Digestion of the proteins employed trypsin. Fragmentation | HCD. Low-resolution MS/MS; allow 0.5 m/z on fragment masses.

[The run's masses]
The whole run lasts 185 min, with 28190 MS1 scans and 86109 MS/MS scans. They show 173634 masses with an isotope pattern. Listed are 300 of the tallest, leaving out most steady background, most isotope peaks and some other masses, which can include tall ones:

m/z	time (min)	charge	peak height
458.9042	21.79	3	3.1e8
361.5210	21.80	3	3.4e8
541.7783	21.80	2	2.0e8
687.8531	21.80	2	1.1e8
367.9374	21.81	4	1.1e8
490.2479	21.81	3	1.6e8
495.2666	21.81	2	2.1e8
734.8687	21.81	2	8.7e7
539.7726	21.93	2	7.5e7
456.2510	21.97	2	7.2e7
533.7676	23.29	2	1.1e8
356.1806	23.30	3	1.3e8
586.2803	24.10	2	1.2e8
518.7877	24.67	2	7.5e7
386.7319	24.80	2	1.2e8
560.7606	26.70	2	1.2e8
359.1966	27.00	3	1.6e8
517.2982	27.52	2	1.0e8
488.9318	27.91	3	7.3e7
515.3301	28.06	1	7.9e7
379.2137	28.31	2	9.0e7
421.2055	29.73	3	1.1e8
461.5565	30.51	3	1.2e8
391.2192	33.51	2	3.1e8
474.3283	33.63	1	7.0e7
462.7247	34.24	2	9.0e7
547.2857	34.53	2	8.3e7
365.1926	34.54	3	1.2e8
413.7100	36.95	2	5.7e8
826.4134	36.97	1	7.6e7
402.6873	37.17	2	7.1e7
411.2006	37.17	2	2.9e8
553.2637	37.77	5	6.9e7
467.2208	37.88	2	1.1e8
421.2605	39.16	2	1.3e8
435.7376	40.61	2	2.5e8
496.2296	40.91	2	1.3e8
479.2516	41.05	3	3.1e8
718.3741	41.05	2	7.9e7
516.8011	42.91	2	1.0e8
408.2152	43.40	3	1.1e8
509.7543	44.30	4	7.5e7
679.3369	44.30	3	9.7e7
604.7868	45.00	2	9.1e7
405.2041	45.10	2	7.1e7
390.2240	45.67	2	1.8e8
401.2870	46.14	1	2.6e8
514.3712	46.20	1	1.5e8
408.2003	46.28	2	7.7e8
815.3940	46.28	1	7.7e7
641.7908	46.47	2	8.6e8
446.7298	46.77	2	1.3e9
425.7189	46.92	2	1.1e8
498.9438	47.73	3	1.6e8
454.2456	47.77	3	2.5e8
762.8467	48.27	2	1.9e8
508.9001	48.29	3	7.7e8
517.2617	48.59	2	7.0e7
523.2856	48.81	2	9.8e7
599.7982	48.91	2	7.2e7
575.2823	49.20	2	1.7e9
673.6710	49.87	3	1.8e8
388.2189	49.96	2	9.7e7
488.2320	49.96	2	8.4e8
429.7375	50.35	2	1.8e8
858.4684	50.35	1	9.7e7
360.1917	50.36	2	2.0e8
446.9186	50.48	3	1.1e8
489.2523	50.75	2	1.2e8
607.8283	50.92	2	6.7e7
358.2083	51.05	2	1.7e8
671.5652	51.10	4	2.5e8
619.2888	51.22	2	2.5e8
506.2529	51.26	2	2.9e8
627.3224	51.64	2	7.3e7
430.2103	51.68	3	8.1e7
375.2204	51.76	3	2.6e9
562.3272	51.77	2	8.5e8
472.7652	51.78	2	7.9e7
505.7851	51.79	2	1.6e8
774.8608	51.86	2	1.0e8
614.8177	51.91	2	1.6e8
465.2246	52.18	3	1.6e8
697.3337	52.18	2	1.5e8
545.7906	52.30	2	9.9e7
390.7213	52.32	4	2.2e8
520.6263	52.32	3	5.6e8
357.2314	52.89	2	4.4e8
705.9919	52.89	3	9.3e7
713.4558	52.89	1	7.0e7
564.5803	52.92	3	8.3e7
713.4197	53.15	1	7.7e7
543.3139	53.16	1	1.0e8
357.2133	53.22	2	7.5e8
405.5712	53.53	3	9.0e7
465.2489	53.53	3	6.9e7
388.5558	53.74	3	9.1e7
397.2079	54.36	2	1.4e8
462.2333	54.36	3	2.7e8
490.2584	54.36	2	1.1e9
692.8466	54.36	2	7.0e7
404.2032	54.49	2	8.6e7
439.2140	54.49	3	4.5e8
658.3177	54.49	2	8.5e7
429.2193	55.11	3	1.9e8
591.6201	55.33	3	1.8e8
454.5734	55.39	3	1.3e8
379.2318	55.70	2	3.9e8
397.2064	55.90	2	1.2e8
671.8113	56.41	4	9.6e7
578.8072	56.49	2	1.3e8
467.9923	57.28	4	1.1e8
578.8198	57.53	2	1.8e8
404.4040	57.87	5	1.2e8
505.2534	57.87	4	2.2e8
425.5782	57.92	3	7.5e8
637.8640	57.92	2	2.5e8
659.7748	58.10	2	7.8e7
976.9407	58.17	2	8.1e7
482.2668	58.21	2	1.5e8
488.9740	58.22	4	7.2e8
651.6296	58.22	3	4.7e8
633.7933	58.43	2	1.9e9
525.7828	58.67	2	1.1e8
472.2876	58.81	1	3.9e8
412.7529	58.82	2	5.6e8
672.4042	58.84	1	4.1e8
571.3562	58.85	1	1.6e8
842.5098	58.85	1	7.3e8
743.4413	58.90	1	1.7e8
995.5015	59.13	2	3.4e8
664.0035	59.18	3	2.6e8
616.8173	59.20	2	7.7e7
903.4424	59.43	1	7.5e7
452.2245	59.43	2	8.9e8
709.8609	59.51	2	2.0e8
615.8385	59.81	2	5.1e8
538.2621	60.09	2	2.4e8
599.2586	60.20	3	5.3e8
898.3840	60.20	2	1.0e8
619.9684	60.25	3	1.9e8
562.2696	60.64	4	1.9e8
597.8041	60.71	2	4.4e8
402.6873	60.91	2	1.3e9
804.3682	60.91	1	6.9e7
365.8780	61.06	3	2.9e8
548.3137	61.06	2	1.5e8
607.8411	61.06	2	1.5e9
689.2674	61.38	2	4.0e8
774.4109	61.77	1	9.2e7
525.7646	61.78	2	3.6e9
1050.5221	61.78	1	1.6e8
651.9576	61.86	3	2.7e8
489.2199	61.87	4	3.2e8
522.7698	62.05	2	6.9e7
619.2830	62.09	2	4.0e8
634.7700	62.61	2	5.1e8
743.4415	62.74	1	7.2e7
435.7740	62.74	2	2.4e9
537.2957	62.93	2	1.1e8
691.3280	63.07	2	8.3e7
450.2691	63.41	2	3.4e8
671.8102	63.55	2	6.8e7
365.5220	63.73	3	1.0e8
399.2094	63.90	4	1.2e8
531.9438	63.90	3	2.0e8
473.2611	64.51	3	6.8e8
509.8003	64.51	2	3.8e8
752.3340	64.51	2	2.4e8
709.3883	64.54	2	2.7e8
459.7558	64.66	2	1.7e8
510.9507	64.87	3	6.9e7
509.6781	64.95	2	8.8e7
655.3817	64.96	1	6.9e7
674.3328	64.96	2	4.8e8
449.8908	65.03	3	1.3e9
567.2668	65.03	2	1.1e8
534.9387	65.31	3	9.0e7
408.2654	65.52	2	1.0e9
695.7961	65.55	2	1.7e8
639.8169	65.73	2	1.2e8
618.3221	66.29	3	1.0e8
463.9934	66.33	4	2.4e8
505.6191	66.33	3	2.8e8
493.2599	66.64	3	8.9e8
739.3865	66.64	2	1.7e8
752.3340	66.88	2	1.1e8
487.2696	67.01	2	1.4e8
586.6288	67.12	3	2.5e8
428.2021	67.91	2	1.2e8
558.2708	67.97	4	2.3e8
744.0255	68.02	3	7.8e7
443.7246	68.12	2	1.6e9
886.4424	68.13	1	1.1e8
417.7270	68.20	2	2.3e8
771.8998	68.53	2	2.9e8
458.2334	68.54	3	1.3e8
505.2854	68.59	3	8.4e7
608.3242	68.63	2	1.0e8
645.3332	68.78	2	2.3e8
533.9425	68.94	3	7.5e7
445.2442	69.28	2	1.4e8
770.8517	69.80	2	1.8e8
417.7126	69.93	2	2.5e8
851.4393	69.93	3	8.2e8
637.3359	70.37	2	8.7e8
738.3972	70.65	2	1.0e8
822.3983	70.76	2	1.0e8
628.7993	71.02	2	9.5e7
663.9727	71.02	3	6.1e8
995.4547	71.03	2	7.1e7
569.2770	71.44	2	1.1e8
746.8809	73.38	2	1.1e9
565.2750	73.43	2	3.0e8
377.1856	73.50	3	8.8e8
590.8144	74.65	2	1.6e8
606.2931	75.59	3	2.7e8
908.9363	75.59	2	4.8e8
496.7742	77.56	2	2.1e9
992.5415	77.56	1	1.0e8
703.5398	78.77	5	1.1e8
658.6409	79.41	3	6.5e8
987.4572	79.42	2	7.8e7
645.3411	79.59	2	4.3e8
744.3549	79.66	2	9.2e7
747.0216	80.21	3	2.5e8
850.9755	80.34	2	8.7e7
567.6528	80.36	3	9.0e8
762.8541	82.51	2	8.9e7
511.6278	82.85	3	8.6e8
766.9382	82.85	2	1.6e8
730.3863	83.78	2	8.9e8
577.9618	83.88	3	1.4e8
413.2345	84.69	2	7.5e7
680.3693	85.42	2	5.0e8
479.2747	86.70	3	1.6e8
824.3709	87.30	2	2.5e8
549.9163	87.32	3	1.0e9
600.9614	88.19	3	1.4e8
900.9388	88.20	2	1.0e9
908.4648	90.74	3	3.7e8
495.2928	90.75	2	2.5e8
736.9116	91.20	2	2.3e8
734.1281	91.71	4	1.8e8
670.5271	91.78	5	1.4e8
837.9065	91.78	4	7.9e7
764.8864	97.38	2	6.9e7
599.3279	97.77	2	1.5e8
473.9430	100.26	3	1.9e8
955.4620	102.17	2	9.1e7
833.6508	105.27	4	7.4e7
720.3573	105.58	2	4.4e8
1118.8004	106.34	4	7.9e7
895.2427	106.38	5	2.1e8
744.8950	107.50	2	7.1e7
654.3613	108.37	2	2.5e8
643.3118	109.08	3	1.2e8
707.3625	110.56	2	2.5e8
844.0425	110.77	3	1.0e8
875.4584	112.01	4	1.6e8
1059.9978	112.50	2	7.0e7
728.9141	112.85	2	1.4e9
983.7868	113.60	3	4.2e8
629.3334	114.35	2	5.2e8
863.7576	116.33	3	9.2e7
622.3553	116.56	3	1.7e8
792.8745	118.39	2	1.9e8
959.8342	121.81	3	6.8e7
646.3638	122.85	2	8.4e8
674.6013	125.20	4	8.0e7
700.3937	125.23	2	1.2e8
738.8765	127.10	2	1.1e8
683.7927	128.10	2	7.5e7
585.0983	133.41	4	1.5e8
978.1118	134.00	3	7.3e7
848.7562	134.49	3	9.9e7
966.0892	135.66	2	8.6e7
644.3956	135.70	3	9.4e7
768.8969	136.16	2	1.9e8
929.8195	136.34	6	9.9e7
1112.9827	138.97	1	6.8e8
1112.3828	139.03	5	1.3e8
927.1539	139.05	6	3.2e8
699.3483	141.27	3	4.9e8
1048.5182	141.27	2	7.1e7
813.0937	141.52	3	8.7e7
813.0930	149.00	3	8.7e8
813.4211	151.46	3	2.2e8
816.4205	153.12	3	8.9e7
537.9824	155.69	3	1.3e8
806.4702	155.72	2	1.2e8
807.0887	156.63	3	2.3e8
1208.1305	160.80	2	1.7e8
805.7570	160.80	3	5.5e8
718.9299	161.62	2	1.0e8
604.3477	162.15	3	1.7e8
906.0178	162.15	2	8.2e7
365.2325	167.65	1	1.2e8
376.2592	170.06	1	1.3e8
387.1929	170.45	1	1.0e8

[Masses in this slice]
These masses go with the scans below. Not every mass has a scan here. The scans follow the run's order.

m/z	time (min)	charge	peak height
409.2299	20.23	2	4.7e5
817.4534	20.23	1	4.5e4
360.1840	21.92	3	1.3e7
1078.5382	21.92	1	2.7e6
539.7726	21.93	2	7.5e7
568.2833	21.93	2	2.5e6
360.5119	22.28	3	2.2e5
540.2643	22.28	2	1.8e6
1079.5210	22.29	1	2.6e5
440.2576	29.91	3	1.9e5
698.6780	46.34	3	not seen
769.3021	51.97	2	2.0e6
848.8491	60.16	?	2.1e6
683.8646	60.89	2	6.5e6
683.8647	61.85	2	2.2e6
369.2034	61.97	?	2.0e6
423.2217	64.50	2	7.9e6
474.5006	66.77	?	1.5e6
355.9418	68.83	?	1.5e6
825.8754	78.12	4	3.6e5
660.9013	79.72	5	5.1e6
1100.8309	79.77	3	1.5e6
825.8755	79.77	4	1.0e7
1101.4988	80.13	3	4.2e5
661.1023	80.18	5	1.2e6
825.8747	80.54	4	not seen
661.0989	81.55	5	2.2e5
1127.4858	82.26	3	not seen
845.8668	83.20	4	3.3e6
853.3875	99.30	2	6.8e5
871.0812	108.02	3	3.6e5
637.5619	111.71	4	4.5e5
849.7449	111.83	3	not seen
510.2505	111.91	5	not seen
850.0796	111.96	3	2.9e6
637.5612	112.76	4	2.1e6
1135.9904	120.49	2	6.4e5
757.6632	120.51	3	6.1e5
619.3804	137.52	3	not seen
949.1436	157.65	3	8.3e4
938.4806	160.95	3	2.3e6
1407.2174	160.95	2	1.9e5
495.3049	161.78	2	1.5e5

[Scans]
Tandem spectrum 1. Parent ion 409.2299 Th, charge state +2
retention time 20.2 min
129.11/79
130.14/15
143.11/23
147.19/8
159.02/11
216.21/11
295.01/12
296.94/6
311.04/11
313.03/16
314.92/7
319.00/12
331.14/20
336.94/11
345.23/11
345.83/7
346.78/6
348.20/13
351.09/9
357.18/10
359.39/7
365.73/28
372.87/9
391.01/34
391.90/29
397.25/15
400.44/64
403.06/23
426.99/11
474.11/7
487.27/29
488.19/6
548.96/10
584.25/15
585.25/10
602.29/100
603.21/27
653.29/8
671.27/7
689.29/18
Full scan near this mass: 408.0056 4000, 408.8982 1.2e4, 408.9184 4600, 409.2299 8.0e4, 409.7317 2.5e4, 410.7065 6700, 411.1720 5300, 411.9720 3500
Assignment: SKDRPSK
Match confidence: almost certain
Annotation: {"y1-H2O": 129.11, "y1": 147.19, "b2": 216.21, "b3-H2O": 313.03, "b3 or y3": 331.14, "y6++": 365.73, "precursor-H2O++": 400.44, "y4 or b4": 487.27, "b5": 584.25, "y5": 602.29, "y5 isotope": 603.21, "b6-H2O": 653.29, "b6": 671.27}

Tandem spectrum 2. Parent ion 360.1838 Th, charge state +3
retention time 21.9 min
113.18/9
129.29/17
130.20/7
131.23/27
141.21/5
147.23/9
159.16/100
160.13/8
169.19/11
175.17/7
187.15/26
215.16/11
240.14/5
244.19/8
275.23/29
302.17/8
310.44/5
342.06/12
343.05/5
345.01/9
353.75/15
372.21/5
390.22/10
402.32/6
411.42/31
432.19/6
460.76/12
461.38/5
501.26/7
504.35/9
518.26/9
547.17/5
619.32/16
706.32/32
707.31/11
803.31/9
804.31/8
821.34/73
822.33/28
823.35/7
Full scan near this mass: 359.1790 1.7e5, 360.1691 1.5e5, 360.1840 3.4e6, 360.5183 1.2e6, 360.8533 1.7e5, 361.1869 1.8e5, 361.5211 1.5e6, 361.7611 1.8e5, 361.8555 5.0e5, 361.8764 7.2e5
Assignment: ASVDSTQDKK
Match confidence: almost certain
Annotation: {"y1": 147.23, "b2": 159.16, "b3-H2O": 240.14, "y2": 275.23, "y5++": 310.44, "y6++": 353.75, "y3-H2O": 372.21, "y3": 390.22, "y7-H2O++": 402.32, "y7++": 411.42, "y8++": 460.76, "y4-NH3": 501.26, "y9++": 504.35, "y4": 518.26, "y5": 619.32, "y6": 706.32, "y6 isotope": 707.31, "y7": 821.34, "y7 isotope": 822.33}

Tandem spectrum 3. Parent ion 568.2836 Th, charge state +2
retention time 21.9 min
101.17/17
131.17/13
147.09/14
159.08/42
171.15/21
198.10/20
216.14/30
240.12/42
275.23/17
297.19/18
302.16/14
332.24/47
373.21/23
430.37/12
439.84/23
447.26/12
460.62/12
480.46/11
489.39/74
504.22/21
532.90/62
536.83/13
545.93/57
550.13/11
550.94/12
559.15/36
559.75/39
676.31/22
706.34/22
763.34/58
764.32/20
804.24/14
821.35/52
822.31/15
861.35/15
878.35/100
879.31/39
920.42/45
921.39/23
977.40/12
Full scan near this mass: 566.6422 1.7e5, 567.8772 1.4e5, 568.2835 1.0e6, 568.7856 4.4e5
Relative to scan 2, this peptide measures about 57.02 Da heavier. Recurring here: scan 2's b2 and y1. Moved by the same mass: that scan's y2 to 332.24, y3 to 447.26, y5 to 676.31, y6 to 763.34, y7 to 878.35.
Assignment: ASVDSTQDK[Carbamidomethyl]K
Match confidence: more likely than not
Annotation: {"a2": 131.17, "y1": 147.09, "b2": 159.08, "b3-H2O": 240.12, "y2": 332.24, "b4": 373.21, "y7++": 439.84, "y3": 447.26, "y8++": 489.39, "y9++": 532.90, "precursor-H2O++": 559.15, "y5": 676.31, "y6": 763.34, "y6 isotope": 764.32, "b8": 804.24, "y7-NH3": 861.35, "y7": 878.35, "y7 isotope": 879.31, "y8": 977.40}

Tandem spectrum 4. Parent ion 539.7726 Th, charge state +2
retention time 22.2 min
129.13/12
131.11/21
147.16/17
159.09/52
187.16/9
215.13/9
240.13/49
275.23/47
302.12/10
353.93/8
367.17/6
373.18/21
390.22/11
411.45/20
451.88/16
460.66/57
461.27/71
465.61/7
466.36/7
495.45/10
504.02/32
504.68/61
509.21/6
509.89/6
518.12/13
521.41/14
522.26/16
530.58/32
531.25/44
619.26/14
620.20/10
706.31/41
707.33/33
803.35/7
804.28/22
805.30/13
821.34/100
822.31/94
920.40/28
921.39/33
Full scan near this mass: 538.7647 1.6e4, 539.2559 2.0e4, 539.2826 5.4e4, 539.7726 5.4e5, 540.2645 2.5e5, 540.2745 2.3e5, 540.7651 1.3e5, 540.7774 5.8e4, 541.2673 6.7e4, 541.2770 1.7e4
The same neutral mass as scan 2, at another charge and at about the same time. Recurring here: scan 2's y4, y5, y6, y6++, y7, y7++, y8++ and y9++.
Assignment: ASVDSTQDKK
Match confidence: almost certain
Annotation: {"y1-H2O": 129.13, "a2": 131.11, "y1": 147.16, "b2": 159.09, "b3-H2O": 240.13, "y2": 275.23, "y6++": 353.93, "b4": 373.18, "y3": 390.22, "y7++": 411.45, "y8-H2O++": 451.88, "y8++": 460.66, "y9++": 504.68, "y4": 518.12, "precursor-H2O++": 530.58, "y5": 619.26, "y6": 706.31, "y7-H2O": 803.35, "b8": 804.28, "b8 isotope": 805.30, "y7": 821.34, "y8": 920.40}

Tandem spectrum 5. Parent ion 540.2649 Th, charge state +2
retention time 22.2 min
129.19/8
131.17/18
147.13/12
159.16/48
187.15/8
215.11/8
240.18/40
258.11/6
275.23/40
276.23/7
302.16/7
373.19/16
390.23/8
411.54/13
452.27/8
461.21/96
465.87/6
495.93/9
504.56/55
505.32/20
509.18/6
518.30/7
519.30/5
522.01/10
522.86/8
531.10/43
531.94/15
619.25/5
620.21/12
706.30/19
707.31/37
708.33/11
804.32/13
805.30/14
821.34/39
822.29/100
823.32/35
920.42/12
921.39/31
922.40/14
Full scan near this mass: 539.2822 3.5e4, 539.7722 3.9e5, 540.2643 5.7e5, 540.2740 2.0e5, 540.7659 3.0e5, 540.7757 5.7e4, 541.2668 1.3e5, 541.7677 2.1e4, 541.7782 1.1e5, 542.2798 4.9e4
Relative to scan 4, this peptide measures about 0.98 Da heavier. The peaks in common include that scan's b2, b4, y1, y2, y3, y7++ and y9++.
Assignment: ASVDSTQ[Deamidated]DKK
Match confidence: highly likely
Annotation: {"a2": 131.17, "y1": 147.13, "b2": 159.16, "b3-H2O": 240.18, "y2": 275.23, "b4": 373.19, "y3": 390.23, "y7++": 411.54, "y8-H2O++": 452.27, "y8++": 461.21, "y9-H2O++": 495.93, "y9++": 504.56, "y4": 519.30, "precursor-H2O++": 531.10, "y5": 620.21, "y6": 707.31, "y6 isotope": 708.33, "y7-H2O": 804.32, "b8": 805.30, "y7": 822.29, "y7 isotope": 823.32, "y8": 921.39, "y8 isotope": 922.40}

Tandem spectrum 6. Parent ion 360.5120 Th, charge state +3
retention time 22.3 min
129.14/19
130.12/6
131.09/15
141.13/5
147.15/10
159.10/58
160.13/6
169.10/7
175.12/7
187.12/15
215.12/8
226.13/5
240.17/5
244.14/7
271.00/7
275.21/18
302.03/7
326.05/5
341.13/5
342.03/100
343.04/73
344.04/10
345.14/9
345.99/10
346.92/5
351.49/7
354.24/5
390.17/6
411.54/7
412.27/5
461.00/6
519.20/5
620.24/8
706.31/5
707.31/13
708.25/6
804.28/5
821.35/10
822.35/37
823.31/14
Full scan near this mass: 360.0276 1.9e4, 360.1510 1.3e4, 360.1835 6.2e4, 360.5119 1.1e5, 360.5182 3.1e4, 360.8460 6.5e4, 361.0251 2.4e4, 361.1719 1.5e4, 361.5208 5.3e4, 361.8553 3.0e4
Same neutral mass as scan 5, in a different charge state and at about the same time. The peaks in common include scan 5's b2, y1, y2, y3, y4, y5, y6 and y7.
Assignment: ASVDSTQ[Deamidated]DKK
Match confidence: almost certain
Annotation: {"y1-H2O": 129.14, "a2": 131.09, "b2-H2O": 141.13, "y1": 147.15, "b2": 159.10, "b3-H2O": 240.17, "y2": 275.21, "b7++ or y6-NH3++": 345.99, "y6++": 354.24, "y3": 390.17, "y4": 519.20, "y5": 620.24, "y6": 707.31, "y6 isotope": 708.25, "y7": 822.35, "y7 isotope": 823.31}

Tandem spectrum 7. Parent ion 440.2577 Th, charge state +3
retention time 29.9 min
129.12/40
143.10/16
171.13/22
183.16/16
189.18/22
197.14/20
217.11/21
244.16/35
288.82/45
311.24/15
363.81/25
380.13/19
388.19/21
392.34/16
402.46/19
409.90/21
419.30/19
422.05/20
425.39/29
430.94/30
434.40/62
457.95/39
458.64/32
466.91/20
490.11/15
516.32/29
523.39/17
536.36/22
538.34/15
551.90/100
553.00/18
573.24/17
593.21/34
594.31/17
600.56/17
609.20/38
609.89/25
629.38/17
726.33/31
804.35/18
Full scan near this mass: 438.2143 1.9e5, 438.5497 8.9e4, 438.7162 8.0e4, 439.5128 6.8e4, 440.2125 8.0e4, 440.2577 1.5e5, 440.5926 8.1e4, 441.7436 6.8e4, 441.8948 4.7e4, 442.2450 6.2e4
Assignment: GRPPK[Carbamidomethyl]PLGGGTPK
Match confidence: more likely than not
Annotation: {"y1-H2O": 129.12, "b2-NH3": 197.14, "y2": 244.16, "b3": 311.24, "y8++": 363.81, "b7++": 402.46, "b8++": 430.94, "precursor-H2O+++": 434.40, "y6": 516.32, "b11++": 538.34, "b5": 593.21, "b5 isotope": 594.31, "y7": 629.38, "y8": 726.33}

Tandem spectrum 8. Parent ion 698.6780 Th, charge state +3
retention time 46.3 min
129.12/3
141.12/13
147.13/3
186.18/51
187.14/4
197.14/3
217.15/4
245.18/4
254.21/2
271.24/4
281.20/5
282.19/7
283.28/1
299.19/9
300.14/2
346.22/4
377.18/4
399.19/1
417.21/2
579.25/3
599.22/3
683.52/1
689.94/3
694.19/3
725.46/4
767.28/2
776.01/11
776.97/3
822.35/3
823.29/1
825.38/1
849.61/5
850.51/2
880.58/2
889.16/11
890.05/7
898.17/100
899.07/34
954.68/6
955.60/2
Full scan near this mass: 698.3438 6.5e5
Assignment: no reliable match

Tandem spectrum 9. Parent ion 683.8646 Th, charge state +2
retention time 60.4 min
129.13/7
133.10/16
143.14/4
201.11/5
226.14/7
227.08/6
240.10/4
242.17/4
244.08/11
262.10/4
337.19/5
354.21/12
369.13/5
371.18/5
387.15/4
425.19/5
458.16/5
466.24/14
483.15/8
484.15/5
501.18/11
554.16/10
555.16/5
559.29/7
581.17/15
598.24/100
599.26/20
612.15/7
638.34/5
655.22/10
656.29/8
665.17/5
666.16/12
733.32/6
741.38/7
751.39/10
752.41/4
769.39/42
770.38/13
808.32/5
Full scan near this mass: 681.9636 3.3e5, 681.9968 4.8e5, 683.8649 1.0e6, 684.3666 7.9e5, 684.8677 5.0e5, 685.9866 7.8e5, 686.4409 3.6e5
Assignment: LKESTPIPPAAEN
Match confidence: almost certain
Annotation: {"y1": 133.10, "b2": 242.17, "y2-H2O": 244.08, "y2": 262.10, "b3-NH3": 354.21, "b3": 371.18, "y4-NH3": 387.15, "b4": 458.16, "y5-H2O": 483.15, "y5": 501.18, "b5": 559.29, "y6-NH3": 581.17, "y6": 598.24, "y6 isotope": 599.26, "b6-H2O": 638.34, "a7": 741.38, "b7-H2O": 751.39, "b7": 769.39, "b7 isotope": 770.38, "y8": 808.32}

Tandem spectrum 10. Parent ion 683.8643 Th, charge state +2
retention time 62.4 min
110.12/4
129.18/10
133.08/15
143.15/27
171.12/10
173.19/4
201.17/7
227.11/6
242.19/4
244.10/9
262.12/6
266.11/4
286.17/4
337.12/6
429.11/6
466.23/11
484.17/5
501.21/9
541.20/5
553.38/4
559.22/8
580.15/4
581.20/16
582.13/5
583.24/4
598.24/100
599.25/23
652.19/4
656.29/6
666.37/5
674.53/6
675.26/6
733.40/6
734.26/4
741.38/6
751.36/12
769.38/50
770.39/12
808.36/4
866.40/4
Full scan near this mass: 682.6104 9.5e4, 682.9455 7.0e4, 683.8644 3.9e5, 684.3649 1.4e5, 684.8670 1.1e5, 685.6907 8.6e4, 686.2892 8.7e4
The same precursor as scan 9, but 2 min later. The peaks in common include that scan's b2, b5, b7, y1, y2, y5, y6 and y8.
Assignment: LKESTPIPPAAEN
Match confidence: almost certain
Annotation: {"y1": 133.08, "b2": 242.19, "y2-H2O": 244.10, "y2": 262.12, "y5-NH3": 484.17, "y5": 501.21, "b5-H2O": 541.20, "b5": 559.22, "y6-H2O": 580.15, "y6-NH3": 581.20, "y6-NH3 isotope": 582.13, "y6": 598.24, "y6 isotope": 599.25, "b6": 656.29, "a7": 741.38, "b7-H2O": 751.36, "b7": 769.38, "b7 isotope": 770.39, "y8": 808.36, "b8": 866.40}

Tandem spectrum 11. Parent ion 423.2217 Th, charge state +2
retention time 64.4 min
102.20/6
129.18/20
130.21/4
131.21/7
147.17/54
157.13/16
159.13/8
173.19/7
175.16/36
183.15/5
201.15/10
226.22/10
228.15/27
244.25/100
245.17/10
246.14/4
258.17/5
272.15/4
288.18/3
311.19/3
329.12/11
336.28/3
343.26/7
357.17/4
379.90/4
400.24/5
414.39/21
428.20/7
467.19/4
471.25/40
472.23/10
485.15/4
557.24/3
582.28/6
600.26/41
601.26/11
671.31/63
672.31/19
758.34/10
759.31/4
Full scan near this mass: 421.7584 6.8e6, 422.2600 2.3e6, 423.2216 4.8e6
Assignment: SSAEGAVPK
Match confidence: almost certain
Annotation: {"y1-H2O": 129.18, "y1 or a2": 147.17, "b2-H2O": 157.13, "b2": 175.16, "y2-H2O": 226.22, "b3-H2O": 228.15, "y2": 244.25, "y7++": 336.28, "y3": 343.26, "b4-H2O": 357.17, "y8++": 379.90, "y5": 471.25, "y5 isotope": 472.23, "b6-H2O": 485.15, "y6-H2O": 582.28, "y6": 600.26, "y6 isotope": 601.26, "y7": 671.31, "y7 isotope": 672.31, "y8": 758.34, "y8 isotope": 759.31}

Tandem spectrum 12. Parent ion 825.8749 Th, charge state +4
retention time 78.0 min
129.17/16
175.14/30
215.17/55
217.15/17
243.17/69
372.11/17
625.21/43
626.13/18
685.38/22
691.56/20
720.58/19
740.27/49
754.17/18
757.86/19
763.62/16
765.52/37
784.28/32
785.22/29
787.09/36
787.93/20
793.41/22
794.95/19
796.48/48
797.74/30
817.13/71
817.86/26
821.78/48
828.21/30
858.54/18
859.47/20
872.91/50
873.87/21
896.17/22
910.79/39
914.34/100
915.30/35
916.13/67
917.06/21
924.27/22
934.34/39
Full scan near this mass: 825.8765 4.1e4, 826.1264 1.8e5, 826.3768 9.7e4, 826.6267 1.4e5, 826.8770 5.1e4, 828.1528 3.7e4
Assignment: LEEEALHEYREDSNDKISEVSSDSFTDR
Match confidence: almost certain
Annotation: {"y1": 175.14, "a2": 215.17, "b2": 243.17, "b3": 372.11, "y5": 625.21, "y5 isotope": 626.13, "b6": 685.38, "b17+++ or b11-H2O++": 691.56, "b18+++": 720.58, "y6": 740.27, "b12++": 757.86, "b19+++": 763.62, "y20+++": 784.28, "y14++": 793.41, "b20+++": 796.48, "b14++": 858.54, "y22+++": 872.91, "y23+++": 910.79, "y8": 914.34, "y8 isotope": 915.30, "b15++": 916.13, "y24+++": 934.34}

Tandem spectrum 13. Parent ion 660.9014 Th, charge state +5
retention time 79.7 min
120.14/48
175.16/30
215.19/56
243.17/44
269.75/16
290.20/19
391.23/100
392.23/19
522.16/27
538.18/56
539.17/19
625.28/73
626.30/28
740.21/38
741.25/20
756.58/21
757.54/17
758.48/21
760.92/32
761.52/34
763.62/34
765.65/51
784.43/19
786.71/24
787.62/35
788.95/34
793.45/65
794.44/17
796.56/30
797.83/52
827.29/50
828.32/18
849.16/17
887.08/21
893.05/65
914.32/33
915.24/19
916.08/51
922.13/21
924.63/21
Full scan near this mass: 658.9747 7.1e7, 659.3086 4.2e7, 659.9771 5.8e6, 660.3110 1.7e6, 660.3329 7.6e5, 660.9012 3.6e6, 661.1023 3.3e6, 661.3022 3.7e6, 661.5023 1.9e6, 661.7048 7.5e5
The same neutral mass as scan 12, in a different charge state, but 2 min later. Shared peaks include scan 12's b15++, b19+++, b20+++, y1, y5, y6, y8 and y14++.
Assignment: LEEEALHEYREDSNDKISEVSSDSFTDR
Match confidence: almost certain
Annotation: {"Imm-F": 120.14, "y1": 175.16, "a2": 215.19, "b2": 243.17, "y4++": 269.75, "y2": 290.20, "y3": 391.23, "y3 isotope": 392.23, "y4": 538.18, "y4 isotope": 539.17, "y5": 625.28, "y5 isotope": 626.30, "y6": 740.21, "y6 isotope": 741.25, "b19+++": 763.62, "y14-H2O++ or y20+++": 784.43, "y14++": 793.45, "b20+++": 796.56, "y7": 827.29, "y7 isotope": 828.32, "b23+++": 893.05, "y8": 914.32, "y8 isotope": 915.24, "b15++": 916.08}

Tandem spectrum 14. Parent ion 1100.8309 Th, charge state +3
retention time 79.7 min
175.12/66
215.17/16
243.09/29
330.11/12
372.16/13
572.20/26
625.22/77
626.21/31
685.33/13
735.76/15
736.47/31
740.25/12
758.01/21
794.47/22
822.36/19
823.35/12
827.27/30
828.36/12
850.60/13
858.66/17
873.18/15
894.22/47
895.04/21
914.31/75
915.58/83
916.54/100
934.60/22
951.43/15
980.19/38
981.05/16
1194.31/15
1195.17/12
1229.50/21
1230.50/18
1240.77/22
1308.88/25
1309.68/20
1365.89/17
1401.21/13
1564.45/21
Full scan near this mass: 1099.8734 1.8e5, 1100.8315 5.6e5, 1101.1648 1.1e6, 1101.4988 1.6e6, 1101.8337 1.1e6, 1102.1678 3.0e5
The same neutral mass as scan 13, in a different charge state and at about the same time. Shared peaks include that scan's b2, y1, y5, y6, y7 and y8.
Assignment: LEEEALHEYREDSNDKISEVSSDSFTDR
Match confidence: almost certain
Annotation: {"y1": 175.12, "a2": 215.17, "b2": 243.09, "b3": 372.16, "b5": 572.20, "y5": 625.22, "y5 isotope": 626.21, "b6": 685.33, "y13++": 735.76, "y6": 740.25, "b12++": 758.01, "b7": 822.36, "b7 isotope": 823.35, "y7": 827.27, "y7 isotope": 828.36, "y15++": 850.60, "b14++": 858.66, "y16++": 894.22, "y8": 914.31, "b15++": 915.58, "b8": 951.43, "b16++": 980.19, "b20++": 1194.31, "y11": 1229.50, "y11 isotope": 1230.50, "y22++": 1308.88}

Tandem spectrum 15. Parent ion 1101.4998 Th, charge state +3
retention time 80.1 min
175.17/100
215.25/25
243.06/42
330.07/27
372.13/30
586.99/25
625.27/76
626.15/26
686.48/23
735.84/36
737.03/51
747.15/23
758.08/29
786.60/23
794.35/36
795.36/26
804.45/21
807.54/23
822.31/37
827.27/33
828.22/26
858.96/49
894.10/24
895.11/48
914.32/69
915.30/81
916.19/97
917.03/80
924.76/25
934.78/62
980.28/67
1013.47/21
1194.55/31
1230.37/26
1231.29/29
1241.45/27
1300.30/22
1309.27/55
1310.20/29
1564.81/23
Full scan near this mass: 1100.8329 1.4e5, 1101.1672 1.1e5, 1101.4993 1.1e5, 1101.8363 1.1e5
Assignment: LEEEALHEYREDSNDKISEVSSDSFTDR at M+2
Match confidence: more likely than not
Other candidates: LEEEALHEYREDSN[Deamidated]DKISEVSSDSFTDR at M+1 (less likely)
Either deamidation, or the instrument picked a heavier isotope.
Annotation, assuming the first: {"y1": 175.17, "b2": 243.06, "b3": 372.13, "y5": 625.27, "y5 isotope": 626.15, "y13++": 735.84, "b12++": 758.08, "a7": 794.35, "b7": 822.31, "y7": 827.27, "y16++": 894.10, "y8": 914.32, "b15++": 916.19, "b16++": 980.28, "y9": 1013.47, "b20++": 1194.55}

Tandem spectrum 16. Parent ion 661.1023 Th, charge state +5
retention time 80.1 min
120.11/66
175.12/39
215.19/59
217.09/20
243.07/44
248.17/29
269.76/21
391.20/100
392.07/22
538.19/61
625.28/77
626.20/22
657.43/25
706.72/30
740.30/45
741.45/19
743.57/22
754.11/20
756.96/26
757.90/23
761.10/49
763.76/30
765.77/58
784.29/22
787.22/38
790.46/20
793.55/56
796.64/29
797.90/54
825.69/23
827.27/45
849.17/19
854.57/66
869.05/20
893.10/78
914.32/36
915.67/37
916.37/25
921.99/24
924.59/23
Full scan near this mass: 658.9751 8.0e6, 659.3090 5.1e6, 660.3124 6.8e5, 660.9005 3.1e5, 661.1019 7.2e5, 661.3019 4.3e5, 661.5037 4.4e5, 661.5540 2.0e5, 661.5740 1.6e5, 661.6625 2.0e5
Assignment: LEEEALHEYREDSNDKISEVSSDSFTDR at M+1
Match confidence: highly likely
Annotation: {"Imm-F": 120.11, "y1": 175.12, "a2": 215.19, "b2": 243.07, "y4++": 269.76, "y3": 391.20, "y3 isotope": 392.07, "y4": 538.19, "y5": 625.28, "y5 isotope": 626.20, "precursor-H2O^5": 657.43, "y6": 740.30, "y6 isotope": 741.45, "y20+++ or y14-H2O++": 784.29, "y14++": 793.55, "b20+++": 796.64, "b21+++": 825.69, "y7": 827.27, "b22+++": 854.57, "y8": 914.32, "b15++": 915.67, "b24+++": 921.99}

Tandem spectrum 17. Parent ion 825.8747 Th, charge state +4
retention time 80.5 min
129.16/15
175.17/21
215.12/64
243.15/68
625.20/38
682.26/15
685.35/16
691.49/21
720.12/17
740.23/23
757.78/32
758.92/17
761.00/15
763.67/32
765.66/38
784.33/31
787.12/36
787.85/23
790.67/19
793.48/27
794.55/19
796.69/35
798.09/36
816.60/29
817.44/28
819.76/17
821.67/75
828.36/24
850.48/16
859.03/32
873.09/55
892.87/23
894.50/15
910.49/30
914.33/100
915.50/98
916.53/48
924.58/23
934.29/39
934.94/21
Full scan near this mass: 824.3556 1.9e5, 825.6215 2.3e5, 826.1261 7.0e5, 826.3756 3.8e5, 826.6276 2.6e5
The same precursor as scan 12, but 2 min later. Shared peaks include that scan's y1, y5, y6, y8, y14++, y22+++, y23+++ and y24+++.
Assignment: LEEEALHEYREDSNDKISEVSSDSFTDR
Match confidence: almost certain
Annotation: {"y1": 175.17, "a2": 215.12, "b2": 243.15, "y5": 625.20, "b6": 685.35, "b17+++ or b11-H2O++": 691.49, "y6": 740.23, "b12++": 757.78, "b19+++": 763.67, "y20+++ or y14-H2O++": 784.33, "y14++": 793.48, "b20+++": 796.69, "precursor-H2O++++": 821.67, "y15++": 850.48, "y22+++": 873.09, "b23+++": 892.87, "y23+++": 910.49, "y8": 914.33, "y24+++": 934.29}

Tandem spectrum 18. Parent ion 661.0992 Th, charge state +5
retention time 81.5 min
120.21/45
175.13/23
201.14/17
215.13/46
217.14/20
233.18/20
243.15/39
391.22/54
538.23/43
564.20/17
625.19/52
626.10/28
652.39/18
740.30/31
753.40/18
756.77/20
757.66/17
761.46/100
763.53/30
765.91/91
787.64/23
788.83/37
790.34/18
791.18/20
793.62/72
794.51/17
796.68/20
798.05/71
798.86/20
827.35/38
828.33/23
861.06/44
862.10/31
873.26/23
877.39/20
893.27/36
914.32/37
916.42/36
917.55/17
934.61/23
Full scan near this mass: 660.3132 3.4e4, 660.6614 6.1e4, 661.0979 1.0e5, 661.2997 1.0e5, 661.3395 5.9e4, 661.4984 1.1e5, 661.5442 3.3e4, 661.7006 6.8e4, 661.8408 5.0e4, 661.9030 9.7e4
Against scan 14, the neutral mass is about 0.99 Da heavier. The peaks in common include that scan's b2, y1, y5, y6, y7 and y8.
Assignment: LEEEALHEYREDSN[Deamidated]DKISEVSSDSFTDR
Match confidence: highly likely
Annotation: {"Imm-F": 120.21, "y1": 175.13, "a2": 215.13, "b2": 243.15, "y3": 391.22, "y4": 538.23, "y5": 625.19, "y5 isotope": 626.10, "y6": 740.30, "y14++": 793.62, "b20+++": 796.68, "y7": 827.35, "y7 isotope": 828.33, "y22+++": 873.26, "b23+++": 893.27, "y8": 914.32, "b15++": 916.42, "y24+++": 934.61}

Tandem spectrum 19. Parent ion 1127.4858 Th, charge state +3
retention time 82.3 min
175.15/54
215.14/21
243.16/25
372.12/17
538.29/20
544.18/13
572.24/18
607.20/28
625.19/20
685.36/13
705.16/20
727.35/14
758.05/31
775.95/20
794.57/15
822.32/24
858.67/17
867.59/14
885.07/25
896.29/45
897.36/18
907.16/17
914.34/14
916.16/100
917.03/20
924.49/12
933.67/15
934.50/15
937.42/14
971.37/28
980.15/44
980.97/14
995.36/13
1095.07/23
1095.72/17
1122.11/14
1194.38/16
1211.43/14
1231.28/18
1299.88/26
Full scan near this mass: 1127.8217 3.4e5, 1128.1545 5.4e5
Against scan 14, the neutral mass is about 79.96 Da heavier. The peaks in common include scan 14's b5, b6, b7, b12++, b14++, b16++, b20++ and y1. Moved by the same mass, divided by the ion's charge: that scan's y5 to 705.16, y7 to 907.16, y13++ to 775.95.
Assignment: LEEEALHEYREDSNDKISEVSSDS[Phospho]FTDR
Match confidence: more likely than not
Other candidates: LEEEALHEYREDSNDKISEVSS[Phospho]DSFTDR (less likely)
The doubt is over which residue is modified.
Annotation, assuming the first: {"y1": 175.15, "a2": 215.14, "b2": 243.16, "b3": 372.12, "y4": 538.29, "a5": 544.18, "b5": 572.24, "y5-H3PO4": 607.20, "b6": 685.36, "y5": 705.16, "b12++": 758.05, "y13++": 775.95, "b7": 822.32, "b14++": 858.67, "y16-H3PO4++": 885.07, "y8-H3PO4": 896.29, "y8-H3PO4 isotope": 897.36, "y7": 907.16, "b15++": 916.16, "y23+++": 937.42, "b16++": 980.15, "y9-H3PO4": 995.36, "precursor-H3PO4+++": 1095.07, "b20++": 1194.38, "y11-H3PO4": 1211.43, "y21-H3PO4++": 1231.28, "y22-H3PO4++": 1299.88}

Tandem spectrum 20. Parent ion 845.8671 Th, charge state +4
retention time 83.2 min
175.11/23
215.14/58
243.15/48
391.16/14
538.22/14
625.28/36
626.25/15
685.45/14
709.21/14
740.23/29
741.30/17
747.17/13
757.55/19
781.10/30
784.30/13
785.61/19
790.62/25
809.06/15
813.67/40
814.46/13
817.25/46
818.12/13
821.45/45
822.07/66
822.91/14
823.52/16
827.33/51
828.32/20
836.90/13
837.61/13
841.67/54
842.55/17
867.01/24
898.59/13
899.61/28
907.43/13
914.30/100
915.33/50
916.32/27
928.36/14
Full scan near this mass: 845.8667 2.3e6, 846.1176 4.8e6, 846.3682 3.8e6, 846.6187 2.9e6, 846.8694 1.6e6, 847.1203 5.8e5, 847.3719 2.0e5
Against scan 14, the neutral mass is about 79.97 Da heavier. The peaks in common include that scan's b2, y1, y5, y6, y7 and y8.
Assignment: LEEEALHEYREDSNDKIS[Phospho]EVSSDSFTDR
Match confidence: more likely than not
Other candidates: LEEEALHEYREDS[Phospho]NDKISEVSSDSFTDR (less likely); LEEEALHEY[Phospho]REDSNDKISEVSSDSFTDR (less likely)
The doubt is over which residue is modified.
Annotation, assuming the first: {"y1": 175.11, "a2": 215.14, "b2": 243.15, "y3": 391.16, "y4": 538.22, "y5": 625.28, "y5 isotope": 626.25, "b6 or b17-H2O+++": 685.45, "y6": 740.23, "y6 isotope": 741.30, "b18+++": 747.17, "y14-H3PO4++ or b19-H2O+++": 784.30, "precursor-H3PO4++++": 821.45, "y7": 827.33, "y7 isotope": 828.32, "precursor-H2O++++": 841.67, "y22+++": 899.61, "y8": 914.30, "y8 isotope": 915.33}

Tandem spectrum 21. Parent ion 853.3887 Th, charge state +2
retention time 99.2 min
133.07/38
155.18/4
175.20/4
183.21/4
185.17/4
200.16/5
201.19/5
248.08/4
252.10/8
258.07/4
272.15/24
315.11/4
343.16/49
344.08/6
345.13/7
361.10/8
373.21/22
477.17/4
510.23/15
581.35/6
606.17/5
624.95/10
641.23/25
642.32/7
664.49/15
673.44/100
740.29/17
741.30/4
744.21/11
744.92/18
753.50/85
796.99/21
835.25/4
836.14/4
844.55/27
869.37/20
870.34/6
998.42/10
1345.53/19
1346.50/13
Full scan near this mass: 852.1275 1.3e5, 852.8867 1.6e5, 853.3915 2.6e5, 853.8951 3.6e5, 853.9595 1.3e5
Assignment: LSC[Carbamidomethyl]PSYEEVMHTPR
Match confidence: almost certain
Annotation: {"y1": 175.20, "b2-H2O": 183.21, "b2": 201.19, "y2": 272.15, "b3-H2O": 343.16, "b3": 361.10, "y3": 373.21, "y4": 510.23, "y9++": 581.35, "y10++": 624.95, "y5": 641.23, "y5 isotope": 642.32, "y11-H2O++": 664.49, "y11++": 673.44, "y6": 740.29, "y6 isotope": 741.30, "y12-H2O++": 744.21, "y12++": 753.50, "y13++": 796.99, "precursor-H2O++": 844.55, "y7": 869.37, "y7 isotope": 870.34, "y8": 998.42, "y11": 1345.53, "y11 isotope": 1346.50}

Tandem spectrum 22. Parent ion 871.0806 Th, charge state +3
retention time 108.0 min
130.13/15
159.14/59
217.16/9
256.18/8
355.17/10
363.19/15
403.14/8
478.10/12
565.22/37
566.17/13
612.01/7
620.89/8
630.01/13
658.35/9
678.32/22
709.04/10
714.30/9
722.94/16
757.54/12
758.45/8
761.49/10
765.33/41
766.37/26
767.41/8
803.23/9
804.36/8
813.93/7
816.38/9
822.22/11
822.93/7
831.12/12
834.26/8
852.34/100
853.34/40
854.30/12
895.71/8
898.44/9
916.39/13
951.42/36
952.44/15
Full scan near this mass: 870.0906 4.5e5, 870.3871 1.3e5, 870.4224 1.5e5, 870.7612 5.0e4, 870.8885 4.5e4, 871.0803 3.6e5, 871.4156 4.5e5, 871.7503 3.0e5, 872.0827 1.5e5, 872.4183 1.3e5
Assignment: TDNWK[Carbamidomethyl]TISSPAWSEVSSLSDSTR
Match confidence: about even
Other candidates: [Carbamidomethyl]-TDNWKTISSPAWSEVSSLSDSTR (less likely)
The doubt is over which residue is modified.
Annotation, assuming the first: {"Imm-W": 159.14, "b2": 217.16, "y3": 363.19, "y4": 478.10, "y5": 565.22, "y5 isotope": 566.17, "b11-H2O++": 620.89, "b11++": 630.01, "y6": 678.32, "b12-NH3++ or b12-H2O++": 714.30, "b12++": 722.94, "b13-H2O++": 757.54, "y14++": 761.49, "y7": 765.33, "b6": 803.23, "b14++": 831.12, "y8-H2O": 834.26, "y8": 852.34, "y8 isotope": 853.34, "b7-H2O": 898.44, "b7": 916.39, "y9": 951.42, "y9 isotope": 952.44}

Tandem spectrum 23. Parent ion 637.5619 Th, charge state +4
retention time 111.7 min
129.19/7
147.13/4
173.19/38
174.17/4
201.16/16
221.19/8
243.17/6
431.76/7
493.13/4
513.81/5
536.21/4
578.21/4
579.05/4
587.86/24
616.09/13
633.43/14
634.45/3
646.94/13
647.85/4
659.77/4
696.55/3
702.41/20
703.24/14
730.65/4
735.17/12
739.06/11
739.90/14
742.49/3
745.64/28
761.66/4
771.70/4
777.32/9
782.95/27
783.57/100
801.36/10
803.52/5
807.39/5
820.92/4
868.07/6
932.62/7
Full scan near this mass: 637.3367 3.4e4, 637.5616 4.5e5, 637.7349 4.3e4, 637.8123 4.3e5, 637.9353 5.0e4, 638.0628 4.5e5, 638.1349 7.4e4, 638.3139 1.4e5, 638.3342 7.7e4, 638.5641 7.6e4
Assignment: SLLEKLEEEALHEYREDSNDK
Match confidence: almost certain
Annotation: {"y1-H2O": 129.19, "y1": 147.13, "a2": 173.19, "b2": 201.16, "y12+++": 493.13, "y8++": 513.81, "y5": 578.21, "y15-H2O+++": 616.09, "precursor-H2O++++": 633.43, "y10++": 646.94, "y16+++": 659.77, "y17+++": 702.41, "y12++": 739.06, "y18+++": 745.64, "b13++": 761.66, "b20+++": 801.36, "y13++": 803.52, "y20+++": 820.92, "y14++": 868.07, "y15++": 932.62}

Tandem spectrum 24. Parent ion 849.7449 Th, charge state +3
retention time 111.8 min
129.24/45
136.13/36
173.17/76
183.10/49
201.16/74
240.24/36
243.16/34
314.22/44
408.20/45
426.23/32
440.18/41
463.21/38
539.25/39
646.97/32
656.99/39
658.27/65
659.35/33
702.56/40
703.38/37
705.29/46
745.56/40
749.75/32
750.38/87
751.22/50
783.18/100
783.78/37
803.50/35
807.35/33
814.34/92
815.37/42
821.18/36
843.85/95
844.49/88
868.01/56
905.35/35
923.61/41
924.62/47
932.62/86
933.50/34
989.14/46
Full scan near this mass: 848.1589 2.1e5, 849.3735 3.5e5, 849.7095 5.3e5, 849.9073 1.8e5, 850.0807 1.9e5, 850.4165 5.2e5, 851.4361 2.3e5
The same neutral mass as scan 23, in a different charge state and at about the same time. The peaks in common include that scan's b2, y10++, y13++, y14++, y15++ and y18+++.
Assignment: SLLEKLEEEALHEYREDSNDK
Match confidence: highly likely
Annotation: {"Imm-Y": 136.13, "a2": 173.17, "b2": 201.16, "b3": 314.22, "y4": 463.21, "y10++": 646.97, "y18+++": 745.56, "y19+++": 783.18, "y13++": 803.50, "precursor-H2O+++": 843.85, "y14++": 868.01, "y15++": 932.62, "y16++": 989.14}

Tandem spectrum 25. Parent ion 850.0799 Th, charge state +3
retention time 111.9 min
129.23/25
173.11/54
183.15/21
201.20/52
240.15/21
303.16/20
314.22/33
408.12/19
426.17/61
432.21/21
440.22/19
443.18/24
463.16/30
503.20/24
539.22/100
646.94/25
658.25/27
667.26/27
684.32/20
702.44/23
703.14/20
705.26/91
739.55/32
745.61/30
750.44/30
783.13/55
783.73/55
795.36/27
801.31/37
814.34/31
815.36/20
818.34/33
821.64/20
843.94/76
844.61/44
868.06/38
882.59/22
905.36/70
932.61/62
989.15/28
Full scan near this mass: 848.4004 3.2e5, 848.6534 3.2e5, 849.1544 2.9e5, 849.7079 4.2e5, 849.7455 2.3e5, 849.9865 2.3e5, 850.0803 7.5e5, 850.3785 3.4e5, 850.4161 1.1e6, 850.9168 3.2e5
Assignment: SLLEKLEEEALHEYREDSNDK at M+1
Match confidence: almost certain
Annotation: {"y1-H2O": 129.23, "a2": 173.11, "b2-H2O": 183.15, "b2": 201.20, "b3": 314.22, "y7++": 432.21, "b4": 443.18, "y4": 463.16, "y10++": 646.94, "b6": 684.32, "y17+++": 702.44, "y11++": 703.14, "y18+++": 745.61, "y19+++": 783.13, "b20+++": 801.31, "precursor-H2O+++": 843.94, "y14++": 868.06, "y15++": 932.61, "y16++": 989.15}

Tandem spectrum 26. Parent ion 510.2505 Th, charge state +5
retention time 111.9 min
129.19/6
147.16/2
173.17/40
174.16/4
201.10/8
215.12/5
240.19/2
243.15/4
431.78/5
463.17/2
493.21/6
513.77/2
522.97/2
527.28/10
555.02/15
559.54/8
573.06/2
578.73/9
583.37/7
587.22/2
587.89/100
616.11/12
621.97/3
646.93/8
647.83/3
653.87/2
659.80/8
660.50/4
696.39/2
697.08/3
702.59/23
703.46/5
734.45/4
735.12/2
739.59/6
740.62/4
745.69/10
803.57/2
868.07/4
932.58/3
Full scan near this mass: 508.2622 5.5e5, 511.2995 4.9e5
Same neutral mass as scan 23, in a different charge state and at about the same time. Shared peaks include that scan's y8++, y10++, y13++, y14++, y15++, y16+++, y17+++ and y18+++.
Assignment: SLLEKLEEEALHEYREDSNDK
Match confidence: almost certain
Annotation: {"y1-H2O": 129.19, "y1": 147.16, "a2": 173.17, "b2": 201.10, "y4": 463.17, "y8++": 513.77, "b9-H2O++": 527.28, "y15-H2O+++": 616.11, "y10++": 646.93, "y16+++": 659.80, "b12++": 697.08, "y17+++": 702.59, "y18+++": 745.69, "y13++": 803.57, "y14++": 868.07, "y15++": 932.58}

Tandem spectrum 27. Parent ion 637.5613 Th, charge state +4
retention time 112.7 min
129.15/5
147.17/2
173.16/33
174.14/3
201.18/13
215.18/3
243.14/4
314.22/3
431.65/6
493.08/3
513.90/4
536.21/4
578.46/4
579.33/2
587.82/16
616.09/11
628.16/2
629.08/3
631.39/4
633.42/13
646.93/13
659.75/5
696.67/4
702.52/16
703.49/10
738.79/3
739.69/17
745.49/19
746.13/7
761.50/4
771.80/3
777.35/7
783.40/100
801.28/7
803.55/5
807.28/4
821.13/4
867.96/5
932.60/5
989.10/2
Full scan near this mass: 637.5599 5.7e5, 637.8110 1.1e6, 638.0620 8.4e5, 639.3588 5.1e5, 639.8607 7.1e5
The same neutral mass as scan 26, at another charge. The peaks in common include that scan's y1, y8++, y10++, y13++, y14++, y15++, y17+++ and y18+++.
Assignment: SLLEKLEEEALHEYREDSNDK
Match confidence: almost certain
Annotation: {"y1-H2O": 129.15, "y1": 147.17, "a2": 173.16, "b2": 201.18, "b3": 314.22, "y8++": 513.90, "y15-H2O+++": 616.09, "precursor-H2O++++": 633.42, "y10++": 646.93, "y17+++": 702.52, "y12++": 738.79, "y18-H2O+++ or y18-NH3+++": 739.69, "y18+++": 745.49, "b13++": 761.50, "y19+++": 783.40, "y13++": 803.55, "y14++": 867.96, "y15++": 932.60, "y16++": 989.10}

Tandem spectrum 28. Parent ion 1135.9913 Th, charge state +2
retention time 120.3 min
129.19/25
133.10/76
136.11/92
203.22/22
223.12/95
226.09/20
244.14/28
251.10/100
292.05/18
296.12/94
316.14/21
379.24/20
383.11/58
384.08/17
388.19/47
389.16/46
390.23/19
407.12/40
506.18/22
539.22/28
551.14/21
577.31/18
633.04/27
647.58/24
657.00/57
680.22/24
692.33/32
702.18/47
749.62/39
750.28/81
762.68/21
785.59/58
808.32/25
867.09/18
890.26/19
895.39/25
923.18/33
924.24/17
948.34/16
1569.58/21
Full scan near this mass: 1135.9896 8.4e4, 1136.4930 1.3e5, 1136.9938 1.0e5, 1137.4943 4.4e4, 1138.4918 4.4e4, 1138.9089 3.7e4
Assignment: DSGQYEKDFLEADAYGVSYN
Match confidence: almost certain
Annotation: {"y1": 133.10, "Imm-Y": 136.11, "b2": 203.22, "y2": 296.12, "y3": 383.11, "y3 isotope": 384.08, "b4": 388.19, "y5": 539.22, "b5": 551.14, "b11++": 657.00, "b6": 680.22, "b12++": 692.33, "y6": 702.18, "b13++": 750.28, "b14++": 785.59, "b7": 808.32, "b15++": 867.09, "a8": 895.39, "b8": 923.18, "b8 isotope": 924.24, "b14": 1569.58}

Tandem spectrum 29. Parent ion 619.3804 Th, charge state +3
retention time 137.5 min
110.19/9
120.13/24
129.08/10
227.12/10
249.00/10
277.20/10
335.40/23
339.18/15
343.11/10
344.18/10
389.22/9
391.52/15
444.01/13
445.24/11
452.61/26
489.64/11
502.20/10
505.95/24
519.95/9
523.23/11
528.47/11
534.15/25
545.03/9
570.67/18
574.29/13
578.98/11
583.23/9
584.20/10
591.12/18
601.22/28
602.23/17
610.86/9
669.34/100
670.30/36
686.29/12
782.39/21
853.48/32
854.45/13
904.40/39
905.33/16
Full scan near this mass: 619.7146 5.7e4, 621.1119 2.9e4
Assignment: TKITELFAVALPQLLAK
Match confidence: highly likely
Annotation: {"b3": 343.11, "b8++": 452.61, "b9++": 502.20, "y6": 669.34, "y6 isotope": 670.30, "b6": 686.29, "y7": 782.39, "y8": 853.48, "y8 isotope": 854.45, "b8": 904.40, "b8 isotope": 905.33}

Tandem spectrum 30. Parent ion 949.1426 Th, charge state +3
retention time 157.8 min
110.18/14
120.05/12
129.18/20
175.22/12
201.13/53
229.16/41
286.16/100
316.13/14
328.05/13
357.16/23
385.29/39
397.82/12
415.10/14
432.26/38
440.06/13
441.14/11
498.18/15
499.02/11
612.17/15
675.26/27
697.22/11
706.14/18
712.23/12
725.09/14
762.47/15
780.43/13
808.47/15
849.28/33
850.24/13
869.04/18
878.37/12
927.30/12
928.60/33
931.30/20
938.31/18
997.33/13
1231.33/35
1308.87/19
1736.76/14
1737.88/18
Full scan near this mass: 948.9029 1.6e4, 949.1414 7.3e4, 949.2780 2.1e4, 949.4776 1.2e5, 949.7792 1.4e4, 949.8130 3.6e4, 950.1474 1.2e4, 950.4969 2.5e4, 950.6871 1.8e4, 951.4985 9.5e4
Assignment: DLGVLDVIFHPTQPW[Dioxidation]VFSSGADGTVR
Match confidence: highly likely
Annotation: {"Imm-H": 110.18, "Imm-F": 120.05, "y1": 175.22, "a2": 201.13, "b2": 229.16, "b3": 286.16, "b4": 385.29, "y4-NH3": 415.10, "y4": 432.26, "b5": 498.18, "y7": 675.26, "y13++": 706.14, "b7 or y19+++": 712.23, "y8": 762.47, "y9": 849.28, "y9 isotope": 850.24, "y16++": 869.04, "y17-H2O++": 928.60, "y22++": 1231.33, "y16": 1736.76, "y16 isotope": 1737.88}

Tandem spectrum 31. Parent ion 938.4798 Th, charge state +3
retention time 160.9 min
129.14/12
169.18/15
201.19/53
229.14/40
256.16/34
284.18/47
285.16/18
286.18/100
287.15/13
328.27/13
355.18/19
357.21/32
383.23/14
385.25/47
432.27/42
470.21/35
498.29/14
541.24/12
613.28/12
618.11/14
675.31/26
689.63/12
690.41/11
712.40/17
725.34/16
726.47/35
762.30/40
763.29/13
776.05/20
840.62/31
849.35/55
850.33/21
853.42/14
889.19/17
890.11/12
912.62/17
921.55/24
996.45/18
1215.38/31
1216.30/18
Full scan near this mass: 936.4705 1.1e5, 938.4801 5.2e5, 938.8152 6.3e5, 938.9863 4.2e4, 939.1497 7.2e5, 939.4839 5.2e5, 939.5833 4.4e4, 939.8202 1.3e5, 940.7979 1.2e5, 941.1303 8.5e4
Against scan 30, the neutral mass is about 31.99 Da lighter. Recurring here: scan 30's b2, b3, b4, b5, y4, y7, y8 and y9. Moved by the same mass, divided by the ion's charge: that scan's y22++ to 1215.38.
Assignment: DLGVLDVIFHPTQPWVFSSGADGTVR
Match confidence: almost certain
Annotation: {"a2": 201.19, "b2": 229.14, "y2-H2O": 256.16, "b3": 286.18, "b4": 385.25, "y4": 432.27, "b5": 498.29, "b6": 613.28, "y7": 675.31, "y13++": 689.63, "b7": 712.40, "y8": 762.30, "y8 isotope": 763.29, "y9": 849.35, "y9 isotope": 850.33, "y17-H2O++": 912.62, "y17++": 921.55, "y10": 996.45, "y22++": 1215.38}

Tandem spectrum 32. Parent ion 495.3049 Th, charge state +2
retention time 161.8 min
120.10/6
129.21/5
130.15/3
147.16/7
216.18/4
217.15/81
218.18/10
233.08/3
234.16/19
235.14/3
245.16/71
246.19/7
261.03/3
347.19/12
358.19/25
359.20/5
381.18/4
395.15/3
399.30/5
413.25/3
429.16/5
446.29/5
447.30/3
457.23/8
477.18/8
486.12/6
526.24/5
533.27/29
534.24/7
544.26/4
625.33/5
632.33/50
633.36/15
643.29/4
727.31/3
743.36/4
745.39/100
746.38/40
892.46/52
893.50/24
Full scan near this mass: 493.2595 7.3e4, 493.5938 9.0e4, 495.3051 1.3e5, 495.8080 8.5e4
Assignment: PFLVSVLSK
Match confidence: almost certain
Annotation: {"Imm-F": 120.10, "y1": 147.16, "y2-H2O": 216.18, "a2": 217.15, "y2": 234.16, "b2": 245.16, "y3": 347.19, "b3": 358.19, "b3 isotope": 359.20, "y4": 446.29, "b4": 457.23, "b5-H2O": 526.24, "y5": 533.27, "y5 isotope": 534.24, "b5": 544.26, "b6-H2O": 625.33, "y6": 632.33, "y6 isotope": 633.36, "b6": 643.29, "y7": 745.39, "y7 isotope": 746.38, "y8": 892.46, "y8 isotope": 893.50}

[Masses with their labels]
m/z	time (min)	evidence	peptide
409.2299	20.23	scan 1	SKDRPSK
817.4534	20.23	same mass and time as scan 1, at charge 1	SKDRPSK
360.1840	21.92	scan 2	ASVDSTQDKK
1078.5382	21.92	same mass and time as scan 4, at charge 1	ASVDSTQDKK
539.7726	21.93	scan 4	ASVDSTQDKK
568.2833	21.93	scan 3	ASVDSTQDK[Carbamidomethyl]K (uncertain)
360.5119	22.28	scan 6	ASVDSTQ[Deamidated]DKK
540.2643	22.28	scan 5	ASVDSTQ[Deamidated]DKK
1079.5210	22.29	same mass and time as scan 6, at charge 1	ASVDSTQ[Deamidated]DKK
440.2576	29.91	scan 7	GRPPK[Carbamidomethyl]PLGGGTPK (uncertain)
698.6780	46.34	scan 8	not assigned
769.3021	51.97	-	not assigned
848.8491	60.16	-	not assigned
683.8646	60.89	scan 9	LKESTPIPPAAEN
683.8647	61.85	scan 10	LKESTPIPPAAEN
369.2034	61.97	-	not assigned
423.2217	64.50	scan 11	SSAEGAVPK
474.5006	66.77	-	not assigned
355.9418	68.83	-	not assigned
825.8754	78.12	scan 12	LEEEALHEYREDSNDKISEVSSDSFTDR
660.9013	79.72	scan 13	LEEEALHEYREDSNDKISEVSSDSFTDR
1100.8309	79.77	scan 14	LEEEALHEYREDSNDKISEVSSDSFTDR
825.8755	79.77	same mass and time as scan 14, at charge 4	LEEEALHEYREDSNDKISEVSSDSFTDR
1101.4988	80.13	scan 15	LEEEALHEYREDSNDKISEVSSDSFTDR at M+2 (uncertain)
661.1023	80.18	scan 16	LEEEALHEYREDSNDKISEVSSDSFTDR at M+1
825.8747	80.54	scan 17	LEEEALHEYREDSNDKISEVSSDSFTDR
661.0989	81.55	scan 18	LEEEALHEYREDSN[Deamidated]DKISEVSSDSFTDR
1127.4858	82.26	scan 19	LEEEALHEYREDSNDKISEVSSDS[Phospho]FTDR (site uncertain)
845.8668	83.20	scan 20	LEEEALHEYREDSNDKIS[Phospho]EVSSDSFTDR (site uncertain)
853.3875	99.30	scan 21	LSC[Carbamidomethyl]PSYEEVMHTPR
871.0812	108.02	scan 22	TDNWK[Carbamidomethyl]TISSPAWSEVSSLSDSTR (only a guess)
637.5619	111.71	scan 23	SLLEKLEEEALHEYREDSNDK
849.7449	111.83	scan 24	SLLEKLEEEALHEYREDSNDK
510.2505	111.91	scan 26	SLLEKLEEEALHEYREDSNDK
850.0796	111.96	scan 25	SLLEKLEEEALHEYREDSNDK at M+1
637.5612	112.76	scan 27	SLLEKLEEEALHEYREDSNDK
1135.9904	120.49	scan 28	DSGQYEKDFLEADAYGVSYN
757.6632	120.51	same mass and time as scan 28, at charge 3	DSGQYEKDFLEADAYGVSYN
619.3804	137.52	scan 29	TKITELFAVALPQLLAK
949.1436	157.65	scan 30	DLGVLDVIFHPTQPW[Dioxidation]VFSSGADGTVR
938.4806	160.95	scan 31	DLGVLDVIFHPTQPWVFSSGADGTVR
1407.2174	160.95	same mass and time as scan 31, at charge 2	DLGVLDVIFHPTQPWVFSSGADGTVR
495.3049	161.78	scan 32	PFLVSVLSK